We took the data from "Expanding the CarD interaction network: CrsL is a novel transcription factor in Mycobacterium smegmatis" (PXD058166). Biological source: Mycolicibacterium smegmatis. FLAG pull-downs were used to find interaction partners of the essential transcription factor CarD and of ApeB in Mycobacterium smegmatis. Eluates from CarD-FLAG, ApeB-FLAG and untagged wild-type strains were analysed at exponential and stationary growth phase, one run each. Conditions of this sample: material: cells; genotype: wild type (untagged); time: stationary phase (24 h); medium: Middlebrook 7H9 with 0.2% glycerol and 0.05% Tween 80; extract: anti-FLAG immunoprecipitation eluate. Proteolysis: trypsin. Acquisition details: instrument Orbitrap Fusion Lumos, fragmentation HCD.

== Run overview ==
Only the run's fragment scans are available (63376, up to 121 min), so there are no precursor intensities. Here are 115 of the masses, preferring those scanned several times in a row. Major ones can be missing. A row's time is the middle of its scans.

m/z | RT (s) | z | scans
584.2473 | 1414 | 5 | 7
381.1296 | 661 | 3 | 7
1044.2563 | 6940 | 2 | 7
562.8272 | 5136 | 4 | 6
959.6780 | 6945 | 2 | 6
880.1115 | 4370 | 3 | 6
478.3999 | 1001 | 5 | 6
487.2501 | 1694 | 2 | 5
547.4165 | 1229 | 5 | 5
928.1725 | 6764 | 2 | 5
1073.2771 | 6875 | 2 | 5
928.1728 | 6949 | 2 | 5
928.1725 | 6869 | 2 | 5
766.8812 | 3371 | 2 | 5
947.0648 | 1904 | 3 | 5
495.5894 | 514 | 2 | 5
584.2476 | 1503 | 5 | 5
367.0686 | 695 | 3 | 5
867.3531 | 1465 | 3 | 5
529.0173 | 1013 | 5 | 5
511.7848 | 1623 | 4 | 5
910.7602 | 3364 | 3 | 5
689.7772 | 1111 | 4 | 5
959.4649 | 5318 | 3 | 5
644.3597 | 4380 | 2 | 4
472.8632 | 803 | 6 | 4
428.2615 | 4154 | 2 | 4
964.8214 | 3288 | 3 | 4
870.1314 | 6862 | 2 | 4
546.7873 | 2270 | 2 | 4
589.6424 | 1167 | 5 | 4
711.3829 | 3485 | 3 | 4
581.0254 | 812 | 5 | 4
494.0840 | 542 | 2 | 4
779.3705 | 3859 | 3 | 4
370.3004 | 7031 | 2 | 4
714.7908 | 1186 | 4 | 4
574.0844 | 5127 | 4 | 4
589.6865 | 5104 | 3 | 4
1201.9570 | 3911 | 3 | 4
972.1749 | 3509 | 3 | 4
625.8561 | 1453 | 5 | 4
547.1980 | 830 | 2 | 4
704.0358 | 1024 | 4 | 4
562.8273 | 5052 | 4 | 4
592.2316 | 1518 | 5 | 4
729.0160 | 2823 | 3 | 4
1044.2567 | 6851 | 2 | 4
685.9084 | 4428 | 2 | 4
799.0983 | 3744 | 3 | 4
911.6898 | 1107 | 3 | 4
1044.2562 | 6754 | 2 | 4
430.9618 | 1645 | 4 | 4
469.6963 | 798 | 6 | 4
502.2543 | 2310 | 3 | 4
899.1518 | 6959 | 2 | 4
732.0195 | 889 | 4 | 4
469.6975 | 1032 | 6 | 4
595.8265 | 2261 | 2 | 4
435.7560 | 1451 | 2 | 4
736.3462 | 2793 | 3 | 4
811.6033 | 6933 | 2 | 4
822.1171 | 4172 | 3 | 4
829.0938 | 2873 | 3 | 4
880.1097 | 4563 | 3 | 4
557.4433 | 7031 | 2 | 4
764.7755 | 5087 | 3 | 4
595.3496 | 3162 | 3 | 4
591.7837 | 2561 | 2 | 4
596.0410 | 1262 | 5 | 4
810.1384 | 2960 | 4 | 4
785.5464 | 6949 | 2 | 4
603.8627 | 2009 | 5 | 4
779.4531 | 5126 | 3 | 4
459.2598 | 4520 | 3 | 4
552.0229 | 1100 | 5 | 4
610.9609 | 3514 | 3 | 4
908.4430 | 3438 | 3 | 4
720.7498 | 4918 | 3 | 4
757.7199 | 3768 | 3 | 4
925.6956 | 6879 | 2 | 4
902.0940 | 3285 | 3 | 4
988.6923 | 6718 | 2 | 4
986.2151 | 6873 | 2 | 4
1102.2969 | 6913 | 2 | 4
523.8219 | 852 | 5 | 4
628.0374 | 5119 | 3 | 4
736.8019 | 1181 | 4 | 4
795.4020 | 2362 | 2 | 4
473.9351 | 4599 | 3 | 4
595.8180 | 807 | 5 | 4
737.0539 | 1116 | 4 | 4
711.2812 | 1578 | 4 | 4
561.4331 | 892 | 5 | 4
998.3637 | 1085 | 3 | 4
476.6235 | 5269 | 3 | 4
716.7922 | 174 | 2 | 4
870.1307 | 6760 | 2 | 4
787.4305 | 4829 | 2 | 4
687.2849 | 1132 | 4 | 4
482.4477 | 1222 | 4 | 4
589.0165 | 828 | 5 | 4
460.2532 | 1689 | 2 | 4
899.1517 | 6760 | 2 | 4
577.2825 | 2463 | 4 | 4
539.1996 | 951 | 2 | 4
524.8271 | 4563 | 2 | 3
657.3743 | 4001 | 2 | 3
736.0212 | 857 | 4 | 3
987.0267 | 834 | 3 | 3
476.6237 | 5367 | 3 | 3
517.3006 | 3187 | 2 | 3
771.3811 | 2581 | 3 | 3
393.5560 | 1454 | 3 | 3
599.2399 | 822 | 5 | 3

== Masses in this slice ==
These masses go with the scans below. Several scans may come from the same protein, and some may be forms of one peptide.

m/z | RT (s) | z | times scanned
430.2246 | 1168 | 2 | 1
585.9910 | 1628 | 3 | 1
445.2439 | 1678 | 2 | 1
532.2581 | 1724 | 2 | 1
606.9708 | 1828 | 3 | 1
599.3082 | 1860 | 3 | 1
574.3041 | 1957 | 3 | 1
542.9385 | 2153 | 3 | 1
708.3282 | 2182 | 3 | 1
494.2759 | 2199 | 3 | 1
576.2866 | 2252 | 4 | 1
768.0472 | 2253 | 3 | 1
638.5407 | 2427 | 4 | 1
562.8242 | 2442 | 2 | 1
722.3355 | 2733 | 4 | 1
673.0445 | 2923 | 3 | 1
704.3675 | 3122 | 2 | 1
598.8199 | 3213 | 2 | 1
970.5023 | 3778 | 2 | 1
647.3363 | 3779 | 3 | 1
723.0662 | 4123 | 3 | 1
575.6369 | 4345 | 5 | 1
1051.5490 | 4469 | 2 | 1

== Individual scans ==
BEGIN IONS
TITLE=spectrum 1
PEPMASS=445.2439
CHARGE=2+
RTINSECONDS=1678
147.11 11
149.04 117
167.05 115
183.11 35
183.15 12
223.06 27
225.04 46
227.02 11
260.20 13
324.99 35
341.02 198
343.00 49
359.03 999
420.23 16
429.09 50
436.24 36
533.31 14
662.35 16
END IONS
Best candidate: QVELC[Carbamidomethyl]LK
Estimated confidence: 90%
Source protein: Propane 2-monooxygenase, hydroxylase component small subunit (mimC, I7FA35)
Peak assignments: 147.11 = y1 | 260.20 = y2 | 420.23 = y3 | 436.24 = p-H2O++ | 533.31 = y4 | 662.35 = y5

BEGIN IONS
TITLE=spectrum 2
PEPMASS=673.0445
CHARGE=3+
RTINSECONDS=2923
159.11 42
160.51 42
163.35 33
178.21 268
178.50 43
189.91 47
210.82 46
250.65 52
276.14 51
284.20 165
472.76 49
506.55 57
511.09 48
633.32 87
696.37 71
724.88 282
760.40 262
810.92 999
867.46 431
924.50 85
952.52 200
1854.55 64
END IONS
Best candidate: LGIITAGTGFRDTVQALQR
Estimated confidence: 90%
Source protein: Pyruvate ferredoxin/flavodoxin oxidoreductase family protein (MSMEG_5100, A0R2G2)
Peak assignments: 284.20 = b3 | 696.37 = y12++ | 724.88 = y13++ | 760.40 = y14++ | 810.92 = y15++ | 867.46 = y16++ | 952.52 = y18++

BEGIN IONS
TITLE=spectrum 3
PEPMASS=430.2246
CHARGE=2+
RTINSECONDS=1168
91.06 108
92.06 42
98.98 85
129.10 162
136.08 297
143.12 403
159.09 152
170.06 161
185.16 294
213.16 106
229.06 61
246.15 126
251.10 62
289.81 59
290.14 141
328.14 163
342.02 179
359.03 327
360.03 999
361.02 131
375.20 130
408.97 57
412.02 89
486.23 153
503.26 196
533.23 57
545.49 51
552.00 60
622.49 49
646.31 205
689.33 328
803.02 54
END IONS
Best candidate: AVWQEAR
Estimated confidence: 95%
Source protein: Propane 2-monooxygenase, hydroxylase component small subunit (mimC, I7FA35)
Peak assignments: 143.12 = a2 | 159.09 = immonium W | 246.15 = y2 | 375.20 = y3 | 486.23 = y4-NH3 | 503.26 = y4 | 689.33 = y5

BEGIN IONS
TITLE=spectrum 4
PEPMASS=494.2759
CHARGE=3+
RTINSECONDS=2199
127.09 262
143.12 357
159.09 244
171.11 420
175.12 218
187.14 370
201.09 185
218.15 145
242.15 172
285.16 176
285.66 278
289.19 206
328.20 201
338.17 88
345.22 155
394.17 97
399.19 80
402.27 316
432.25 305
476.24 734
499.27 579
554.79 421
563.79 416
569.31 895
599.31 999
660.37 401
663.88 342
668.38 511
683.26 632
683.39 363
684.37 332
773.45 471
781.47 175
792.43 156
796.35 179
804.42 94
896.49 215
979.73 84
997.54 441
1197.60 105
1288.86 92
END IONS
Best candidate: LGIAETDLVHSGIR
Estimated confidence: 99%
Source protein: Pyruvate ferredoxin/flavodoxin oxidoreductase family protein (MSMEG_5100, A0R2G2)
Peak assignments: 143.12 = a2 | 171.11 = b2 | 175.12 = y1 | 201.09 = internal-AE | 242.15 = internal-GIA | 285.16 = y5++ | 328.20 = y3-NH3 | 345.22 = y3 | 432.25 = y4 | 499.27 = y9++ | 554.79 = y10-H2O++ | 563.79 = y10++ | 569.31 = y5 | 599.31 = y11++ | 668.38 = y6 | 684.37 = y13++ | 781.47 = y7 | 896.49 = y8 | 997.54 = y9
Another precursor seems to contribute: C[Carbamidomethyl]LKAPILSDSSC[Carbamidomethyl]K [z=3] - 394.17 = y3 | 683.26 = y6 | 683.39 = b6 | 796.35 = y7

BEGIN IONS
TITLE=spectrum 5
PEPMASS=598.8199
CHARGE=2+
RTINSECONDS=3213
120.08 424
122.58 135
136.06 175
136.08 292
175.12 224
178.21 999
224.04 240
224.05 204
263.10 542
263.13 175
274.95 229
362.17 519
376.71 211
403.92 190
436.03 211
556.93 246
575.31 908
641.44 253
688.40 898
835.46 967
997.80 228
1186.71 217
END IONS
Best candidate: FDVFLTEVAR
Estimated confidence: 99%
Source protein: Fatty-acid O-methyltransferase (mtf2, Q9RMN9)
Peak assignments: 120.08 = immonium F | 175.12 = y1 | 263.10 = b2 | 362.17 = b3 | 575.31 = y5 | 688.40 = y6 | 835.46 = y7

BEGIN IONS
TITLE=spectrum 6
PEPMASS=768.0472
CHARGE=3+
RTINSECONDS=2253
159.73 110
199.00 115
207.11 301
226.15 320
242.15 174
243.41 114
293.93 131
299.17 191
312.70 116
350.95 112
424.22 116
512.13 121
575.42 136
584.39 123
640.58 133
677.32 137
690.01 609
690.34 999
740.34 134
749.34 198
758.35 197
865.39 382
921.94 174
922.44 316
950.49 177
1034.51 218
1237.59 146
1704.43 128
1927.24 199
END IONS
Best candidate: SFPKIEFTDSEAGAKEFPSSK
Estimated confidence: 90%
Source protein: Propane 2-monooxygenase, hydroxylase component small subunit (mimC, I7FA35)
Peak assignments: 207.11 = a2 | 690.01 = y19+++ | 690.34 = y19+++ 13C | 865.39 = y16++ | 921.94 = y17++ | 922.44 = y17++ 13C | 950.49 = b8 | 1034.51 = y19++ | 1237.59 = y12

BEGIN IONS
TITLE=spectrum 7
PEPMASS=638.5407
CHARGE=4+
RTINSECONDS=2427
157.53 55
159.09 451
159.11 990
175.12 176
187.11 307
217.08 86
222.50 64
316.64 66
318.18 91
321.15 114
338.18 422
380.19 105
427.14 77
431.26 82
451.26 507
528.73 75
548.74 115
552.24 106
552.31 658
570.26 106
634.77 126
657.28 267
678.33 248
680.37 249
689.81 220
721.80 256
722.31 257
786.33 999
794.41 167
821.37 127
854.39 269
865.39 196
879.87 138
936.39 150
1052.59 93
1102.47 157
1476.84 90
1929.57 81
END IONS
Best candidate: SSDWHAFRDPNEEWNQTIYR
Estimated confidence: 99%
Source protein: Propane 2-monooxygenase, hydroxylase component small subunit (mimC, I7FA35)
Peak assignments: 159.09 = immonium W | 175.12 = y1 | 321.15 = y2-NH3 | 338.18 = y2 | 451.26 = y3 | 552.31 = y4 | 657.28 = b11++ | 680.37 = y5 | 721.80 = b12++ | 722.31 = b12++ 13C | 786.33 = b13++ | 794.41 = y6 | 936.39 = b15++ | 1102.47 = b9

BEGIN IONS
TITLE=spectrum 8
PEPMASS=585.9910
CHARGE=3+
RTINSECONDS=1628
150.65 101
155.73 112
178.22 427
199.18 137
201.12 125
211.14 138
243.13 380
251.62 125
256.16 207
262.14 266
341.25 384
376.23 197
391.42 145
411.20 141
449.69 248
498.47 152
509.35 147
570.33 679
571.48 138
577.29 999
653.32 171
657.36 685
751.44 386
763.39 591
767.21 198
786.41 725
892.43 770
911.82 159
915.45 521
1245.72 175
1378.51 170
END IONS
Best candidate: KVLPANQIESVSSVER
Estimated confidence: 90%
Source protein: Pyruvate ferredoxin/flavodoxin oxidoreductase family protein (MSMEG_5100, A0R2G2)
Peak assignments: 211.14 = b2-NH3 | 341.25 = b3 | 376.23 = b7++ | 411.20 = internal-PANQ | 509.35 = b5 | 577.29 = y5 | 751.44 = b7 | 763.39 = y7 | 892.43 = y8
Another precursor seems to contribute: AALEESPLGGAR [z=2] - 256.16 = b3 | 570.33 = y6 | 657.36 = y7 | 786.41 = y8 | 915.45 = y9

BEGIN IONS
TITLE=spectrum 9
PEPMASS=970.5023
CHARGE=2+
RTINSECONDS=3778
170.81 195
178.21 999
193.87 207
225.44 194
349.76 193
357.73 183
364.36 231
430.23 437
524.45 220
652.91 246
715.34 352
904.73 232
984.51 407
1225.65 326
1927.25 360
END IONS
Best candidate: C[Carbamidomethyl]LDAALALQPIWSAPADK
Estimated confidence: 60%
Source protein: Propane 2-monooxygenase, hydroxylase component small subunit (mimC, I7FA35), if the peptide is right
Peak assignments: 430.23 = y4 | 715.34 = b7 | 984.51 = y9 | 1225.65 = y11

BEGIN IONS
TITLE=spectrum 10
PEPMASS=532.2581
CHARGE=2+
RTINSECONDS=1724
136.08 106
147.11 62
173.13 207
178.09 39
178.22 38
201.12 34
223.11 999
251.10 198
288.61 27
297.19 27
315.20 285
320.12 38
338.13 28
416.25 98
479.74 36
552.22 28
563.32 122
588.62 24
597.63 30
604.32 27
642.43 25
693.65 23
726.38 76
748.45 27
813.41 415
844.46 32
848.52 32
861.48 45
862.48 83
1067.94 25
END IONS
Best candidate: SYSYFTPAK
Estimated confidence: 99%
Source protein: Propane 2-monooxygenase, hydroxylase component small subunit (mimC, I7FA35)
Peak assignments: 136.08 = immonium Y | 147.11 = y1 | 201.12 = y2-NH3 | 223.11 = a2 | 251.10 = b2 | 297.19 = y3-H2O | 315.20 = y3 | 320.12 = b3-H2O | 338.13 = b3 | 416.25 = y4 | 479.74 = y8-H2O++ | 563.32 = y5 | 726.38 = y6 | 813.41 = y7

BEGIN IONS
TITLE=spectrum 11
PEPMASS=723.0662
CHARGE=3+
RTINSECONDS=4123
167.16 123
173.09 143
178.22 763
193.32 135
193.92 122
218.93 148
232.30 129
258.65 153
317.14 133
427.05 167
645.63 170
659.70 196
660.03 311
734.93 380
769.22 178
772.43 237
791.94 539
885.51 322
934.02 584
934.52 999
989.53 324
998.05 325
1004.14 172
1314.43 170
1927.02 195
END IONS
Best candidate: ATQGNIDAIREILGLAQEVR
Estimated confidence: 90%
Source protein: Pyruvate ferredoxin/flavodoxin oxidoreductase family protein (MSMEG_5100, A0R2G2)
Peak assignments: 173.09 = b2 | 772.43 = y7 | 791.94 = y14++ | 885.51 = y8 | 934.02 = y17++ | 934.52 = y17++ 13C | 989.53 = y18-NH3++ | 998.05 = y18++

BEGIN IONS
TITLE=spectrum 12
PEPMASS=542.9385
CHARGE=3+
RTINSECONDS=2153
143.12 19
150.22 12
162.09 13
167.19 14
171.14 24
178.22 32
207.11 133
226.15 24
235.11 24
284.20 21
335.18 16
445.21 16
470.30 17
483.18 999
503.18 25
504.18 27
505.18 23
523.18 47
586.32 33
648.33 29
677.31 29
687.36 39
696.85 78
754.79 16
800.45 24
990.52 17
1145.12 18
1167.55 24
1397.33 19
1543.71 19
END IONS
Best candidate: SFPKIEFTDSEAGAK
Estimated confidence: 90%
Source protein: Propane 2-monooxygenase, hydroxylase component small subunit (mimC, I7FA35)
Peak assignments: 207.11 = a2 | 235.11 = b2 | 648.33 = y12++ | 677.31 = y7 | 696.85 = y13++ | 1167.55 = y11
Another precursor seems to contribute: GLLLTPAEAAK [z=2] - 284.20 = b3 | 586.32 = y6 | 687.36 = y7 | 800.45 = y8

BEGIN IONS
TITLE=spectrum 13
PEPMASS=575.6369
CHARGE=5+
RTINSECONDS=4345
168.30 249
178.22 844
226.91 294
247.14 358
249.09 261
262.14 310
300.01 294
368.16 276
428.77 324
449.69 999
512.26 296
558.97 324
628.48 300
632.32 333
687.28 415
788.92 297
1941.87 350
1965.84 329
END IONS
Best candidate: none found

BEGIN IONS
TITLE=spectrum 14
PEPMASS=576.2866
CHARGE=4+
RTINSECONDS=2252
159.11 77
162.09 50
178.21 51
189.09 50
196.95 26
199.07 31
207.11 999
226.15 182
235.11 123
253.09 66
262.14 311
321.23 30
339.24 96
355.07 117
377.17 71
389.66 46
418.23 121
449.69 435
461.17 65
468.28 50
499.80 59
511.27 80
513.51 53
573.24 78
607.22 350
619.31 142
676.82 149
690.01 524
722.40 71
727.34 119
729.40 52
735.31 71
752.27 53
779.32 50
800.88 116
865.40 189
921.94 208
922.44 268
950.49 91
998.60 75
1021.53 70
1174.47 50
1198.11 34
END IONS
Same neutral mass as scan 6, in a different charge state and at about the same time. Recurring here: that scan's b8, y16++, y17++ and y19+++.
Best candidate: SFPKIEFTDSEAGAKEFPSSK
Estimated confidence: 99%
Source protein: Propane 2-monooxygenase, hydroxylase component small subunit (mimC, I7FA35)
Peak assignments: 207.11 = a2 | 226.15 = internal-PK | 235.11 = b2 | 339.24 = internal-PKI | 418.23 = y4 | 468.28 = internal-PKIE | 511.27 = y10++ | 619.31 = y12++ | 676.82 = b12++ | 690.01 = y19+++ | 727.34 = y14++ | 800.88 = y15++ | 865.40 = y16++ | 921.94 = y17++ | 922.44 = y17++ 13C | 950.49 = b8 | 1021.53 = y10

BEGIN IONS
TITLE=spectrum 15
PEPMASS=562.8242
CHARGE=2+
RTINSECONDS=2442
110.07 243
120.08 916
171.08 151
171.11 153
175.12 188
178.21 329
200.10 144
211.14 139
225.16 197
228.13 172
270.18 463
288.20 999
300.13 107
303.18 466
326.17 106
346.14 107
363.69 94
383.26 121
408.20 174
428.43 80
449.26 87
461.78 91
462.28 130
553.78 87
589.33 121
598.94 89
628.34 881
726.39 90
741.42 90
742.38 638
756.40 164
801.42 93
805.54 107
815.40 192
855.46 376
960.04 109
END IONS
Best candidate: LGVINPLDQR
Estimated confidence: 99%
Source protein: Pyruvate ferredoxin/flavodoxin oxidoreductase family protein (MSMEG_5100, A0R2G2)
Peak assignments: 171.11 = b2 | 175.12 = y1 | 270.18 = b3 | 303.18 = y2 | 326.17 = internal-PLD | 383.26 = b4 | 628.34 = y5 | 742.38 = y6 | 855.46 = y7

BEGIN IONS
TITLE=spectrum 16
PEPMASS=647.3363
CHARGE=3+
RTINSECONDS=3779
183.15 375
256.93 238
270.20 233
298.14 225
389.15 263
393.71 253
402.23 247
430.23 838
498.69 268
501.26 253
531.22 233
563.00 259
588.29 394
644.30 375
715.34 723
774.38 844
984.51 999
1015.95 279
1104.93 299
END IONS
Best candidate: C[Carbamidomethyl]LDAALALQPIWSAPADK
Estimated confidence: 99%
Source protein: Propane 2-monooxygenase, hydroxylase component small subunit (mimC, I7FA35)
Peak assignments: 389.15 = b3 | 430.23 = y4 | 501.26 = y5 | 531.22 = b5 | 588.29 = y6 | 644.30 = b6 | 715.34 = b7 | 774.38 = y7 | 984.51 = y9

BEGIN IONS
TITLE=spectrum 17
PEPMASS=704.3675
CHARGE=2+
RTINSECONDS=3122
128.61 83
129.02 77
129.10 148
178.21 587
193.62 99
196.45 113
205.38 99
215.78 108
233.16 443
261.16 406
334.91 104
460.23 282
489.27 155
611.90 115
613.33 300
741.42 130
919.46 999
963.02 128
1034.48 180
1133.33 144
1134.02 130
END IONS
Best candidate: LFLDPGFEQSVR
Estimated confidence: 90%
Source protein: Pyruvate ferredoxin/flavodoxin oxidoreductase family protein (MSMEG_5100, A0R2G2)
Peak assignments: 233.16 = a2 | 261.16 = b2 | 460.23 = y8++ | 489.27 = b4 | 919.46 = b8 | 1034.48 = y9

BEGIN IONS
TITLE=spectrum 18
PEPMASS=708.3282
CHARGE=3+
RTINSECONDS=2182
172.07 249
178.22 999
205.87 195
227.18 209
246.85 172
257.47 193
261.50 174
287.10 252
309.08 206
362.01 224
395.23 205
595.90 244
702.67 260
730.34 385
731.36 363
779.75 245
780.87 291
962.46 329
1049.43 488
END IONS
Best candidate: NGDYITPTIVGTGEHDYDR
Estimated confidence: 90%
Source protein: Propane 2-monooxygenase, hydroxylase component small subunit (mimC, I7FA35)
Peak assignments: 172.07 = b2 | 287.10 = b3 | 730.34 = y13++ | 780.87 = y14++ | 1049.43 = y9

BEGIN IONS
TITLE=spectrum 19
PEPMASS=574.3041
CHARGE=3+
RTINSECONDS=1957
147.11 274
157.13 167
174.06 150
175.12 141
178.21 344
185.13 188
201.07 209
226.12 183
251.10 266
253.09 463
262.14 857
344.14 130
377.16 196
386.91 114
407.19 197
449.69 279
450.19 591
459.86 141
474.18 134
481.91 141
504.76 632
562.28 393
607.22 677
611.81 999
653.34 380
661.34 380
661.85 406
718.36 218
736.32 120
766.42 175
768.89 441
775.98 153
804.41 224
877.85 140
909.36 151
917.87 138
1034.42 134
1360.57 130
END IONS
Best candidate: LATNVVDGSATVRFDR
Estimated confidence: 99%
Source protein: Pyruvate ferredoxin/flavodoxin oxidoreductase family protein (MSMEG_5100, A0R2G2)
Peak assignments: 157.13 = a2 | 175.12 = y1 | 185.13 = b2 | 504.76 = y9++ | 562.28 = y10++ | 611.81 = y11++ | 661.34 = y12++ | 661.85 = y12++ 13C | 718.36 = y13++ | 768.89 = y14++ | 804.41 = y15++

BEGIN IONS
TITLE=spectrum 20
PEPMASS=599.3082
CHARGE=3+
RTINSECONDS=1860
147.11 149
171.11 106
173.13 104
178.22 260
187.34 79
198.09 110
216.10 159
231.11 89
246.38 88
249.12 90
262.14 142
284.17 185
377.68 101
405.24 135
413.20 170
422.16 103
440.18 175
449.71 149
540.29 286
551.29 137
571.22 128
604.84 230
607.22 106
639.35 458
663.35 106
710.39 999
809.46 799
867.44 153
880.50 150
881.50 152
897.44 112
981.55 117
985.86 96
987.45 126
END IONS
Best candidate: SGPTNMINTAVAVNAAHK
Estimated confidence: 99%
Source protein: Propane 2-monooxygenase, hydroxylase component small subunit (mimC, I7FA35)
Peak assignments: 147.11 = y1 | 171.11 = internal-AV | 198.09 = internal-TN-H2O | 216.10 = internal-TN | 284.17 = y2 | 405.24 = y8++ | 440.18 = b5-NH3 | 540.29 = y5 | 551.29 = y16+++ | 571.22 = b6-NH3 | 604.84 = y12++ | 639.35 = y6 | 710.39 = y7 | 809.46 = y8 | 880.50 = y9 | 881.50 = y9 13C | 981.55 = y10 | 987.45 = b10

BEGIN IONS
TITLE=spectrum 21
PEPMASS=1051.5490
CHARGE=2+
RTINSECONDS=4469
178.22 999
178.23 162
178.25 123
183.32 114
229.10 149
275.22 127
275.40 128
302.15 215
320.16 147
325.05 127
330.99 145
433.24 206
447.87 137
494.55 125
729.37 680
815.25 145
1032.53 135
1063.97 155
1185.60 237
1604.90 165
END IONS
Best candidate: FTALLEEIDLDIPEELNK
Estimated confidence: 90%
Source protein: Propane 2-monooxygenase, hydroxylase component small subunit (mimC, I7FA35)
Peak assignments: 302.15 = b3-H2O | 320.16 = b3 | 433.24 = b4 | 729.37 = y6 | 1032.53 = b9 | 1185.60 = y10

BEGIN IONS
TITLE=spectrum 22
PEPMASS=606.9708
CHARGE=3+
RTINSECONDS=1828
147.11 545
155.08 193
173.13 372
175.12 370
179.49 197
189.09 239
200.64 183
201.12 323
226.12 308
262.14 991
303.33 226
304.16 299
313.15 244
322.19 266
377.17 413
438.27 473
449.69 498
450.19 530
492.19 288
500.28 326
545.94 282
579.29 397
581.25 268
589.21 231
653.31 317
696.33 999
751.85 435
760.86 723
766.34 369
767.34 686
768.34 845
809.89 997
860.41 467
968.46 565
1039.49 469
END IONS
Best candidate: VTVQSPDREIDGAEFR
Estimated confidence: 90%
Source protein: Pyruvate ferredoxin/flavodoxin oxidoreductase family protein (MSMEG_5100, A0R2G2)
Peak assignments: 173.13 = a2 | 175.12 = y1 | 201.12 = b2 | 226.12 = y3++ | 313.15 = internal-QSP | 322.19 = y2 | 579.29 = y5 | 696.33 = y12++ | 751.85 = y13-NH3++ | 809.89 = y14++ | 860.41 = y15++

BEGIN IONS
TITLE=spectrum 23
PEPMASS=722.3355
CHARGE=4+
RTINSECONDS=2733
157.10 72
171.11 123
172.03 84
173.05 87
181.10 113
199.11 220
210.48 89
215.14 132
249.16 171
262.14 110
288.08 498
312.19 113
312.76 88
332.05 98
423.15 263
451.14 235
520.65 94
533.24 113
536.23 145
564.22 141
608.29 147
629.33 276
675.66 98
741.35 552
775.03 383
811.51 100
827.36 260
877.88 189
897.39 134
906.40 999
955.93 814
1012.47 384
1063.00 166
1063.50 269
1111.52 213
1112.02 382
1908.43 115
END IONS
Best candidate: N[Deamidated]GDYITPTIVGTGEHDYDRDLNYTR
Estimated confidence: 98%
Source protein: Propane 2-monooxygenase, hydroxylase component small subunit (mimC, I7FA35)
Peak assignments: 157.10 = internal-VG | 171.11 = internal-TP-CO | 173.05 = b2 | 181.10 = internal-TP-H2O | 199.11 = internal-TP | 215.14 = internal-IT | 288.08 = b3 | 312.19 = internal-ITP | 423.15 = a4 | 451.14 = b4 | 536.23 = a5 | 564.22 = b5 | 608.29 = y9++ | 741.35 = y19+++ | 775.03 = y20+++ | 827.36 = y13++ | 877.88 = y14++ | 897.39 = y15-H2O++ | 906.40 = y15++ | 955.93 = y16++ | 1012.47 = y17++ | 1063.00 = y18++ | 1063.50 = y18++ 13C | 1111.52 = y19++ | 1112.02 = y19++ 13C

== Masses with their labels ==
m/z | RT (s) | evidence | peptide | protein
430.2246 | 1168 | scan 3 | AVWQEAR | mimC
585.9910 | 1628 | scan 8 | KVLPANQIESVSSVER | Pyruvate ferredoxin/flavodoxin oxidoreductase family protein (A0R2G2)
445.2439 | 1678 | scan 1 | QVELC[Carbamidomethyl]LK | mimC
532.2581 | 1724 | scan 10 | SYSYFTPAK | mimC
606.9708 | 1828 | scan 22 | VTVQSPDREIDGAEFR | Pyruvate ferredoxin/flavodoxin oxidoreductase family protein (A0R2G2)
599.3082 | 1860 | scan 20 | SGPTNMINTAVAVNAAHK | mimC
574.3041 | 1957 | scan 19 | LATNVVDGSATVRFDR | Pyruvate ferredoxin/flavodoxin oxidoreductase family protein (A0R2G2)
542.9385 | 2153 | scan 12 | SFPKIEFTDSEAGAK | mimC
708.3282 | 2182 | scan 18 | NGDYITPTIVGTGEHDYDR | mimC
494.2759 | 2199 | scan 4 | LGIAETDLVHSGIR | Pyruvate ferredoxin/flavodoxin oxidoreductase family protein (A0R2G2)
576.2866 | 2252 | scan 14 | SFPKIEFTDSEAGAKEFPSSK | mimC
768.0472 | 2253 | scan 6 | SFPKIEFTDSEAGAKEFPSSK | mimC
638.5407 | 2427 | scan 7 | SSDWHAFRDPNEEWNQTIYR | mimC
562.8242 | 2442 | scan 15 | LGVINPLDQR | Pyruvate ferredoxin/flavodoxin oxidoreductase family protein (A0R2G2)
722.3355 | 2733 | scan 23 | N[Deamidated]GDYITPTIVGTGEHDYDRDLNYTR | mimC
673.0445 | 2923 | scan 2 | LGIITAGTGFRDTVQALQR | Pyruvate ferredoxin/flavodoxin oxidoreductase family protein (A0R2G2)
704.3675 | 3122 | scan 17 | LFLDPGFEQSVR | Pyruvate ferredoxin/flavodoxin oxidoreductase family protein (A0R2G2)
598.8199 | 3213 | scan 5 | FDVFLTEVAR | mtf2
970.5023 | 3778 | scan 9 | C[Carbamidomethyl]LDAALALQPIWSAPADK (uncertain) | mimC, if the peptide is right
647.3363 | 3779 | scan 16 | C[Carbamidomethyl]LDAALALQPIWSAPADK | mimC
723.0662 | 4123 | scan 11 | ATQGNIDAIREILGLAQEVR | Pyruvate ferredoxin/flavodoxin oxidoreductase family protein (A0R2G2)
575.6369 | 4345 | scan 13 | unlabelled | -
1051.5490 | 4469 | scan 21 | FTALLEEIDLDIPEELNK | mimC

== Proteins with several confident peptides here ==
- Scans 1, 3, 6, 7, 10, 12, 14, 16, 18, 20, 21 and 23: 11 peptides of Propane 2-monooxygenase, hydroxylase component small subunit (mimC, I7FA35). These scans cover residues 11-31, 34-42, 87-106, 114-120, 164-181, 209-215, 264-288, 319-336 and 351-368 of its 368 residues. Scan 9 may belong here too.
- Scans 2, 4, 8, 11, 15, 17, 19 and 22: 8 peptides of Pyruvate ferredoxin/flavodoxin oxidoreductase family protein (MSMEG_5100, A0R2G2). These scans cover residues 204-219, 222-237, 284-316, 320-329, 401-416, 1019-1030 and 1111-1130 of its 1161 residues.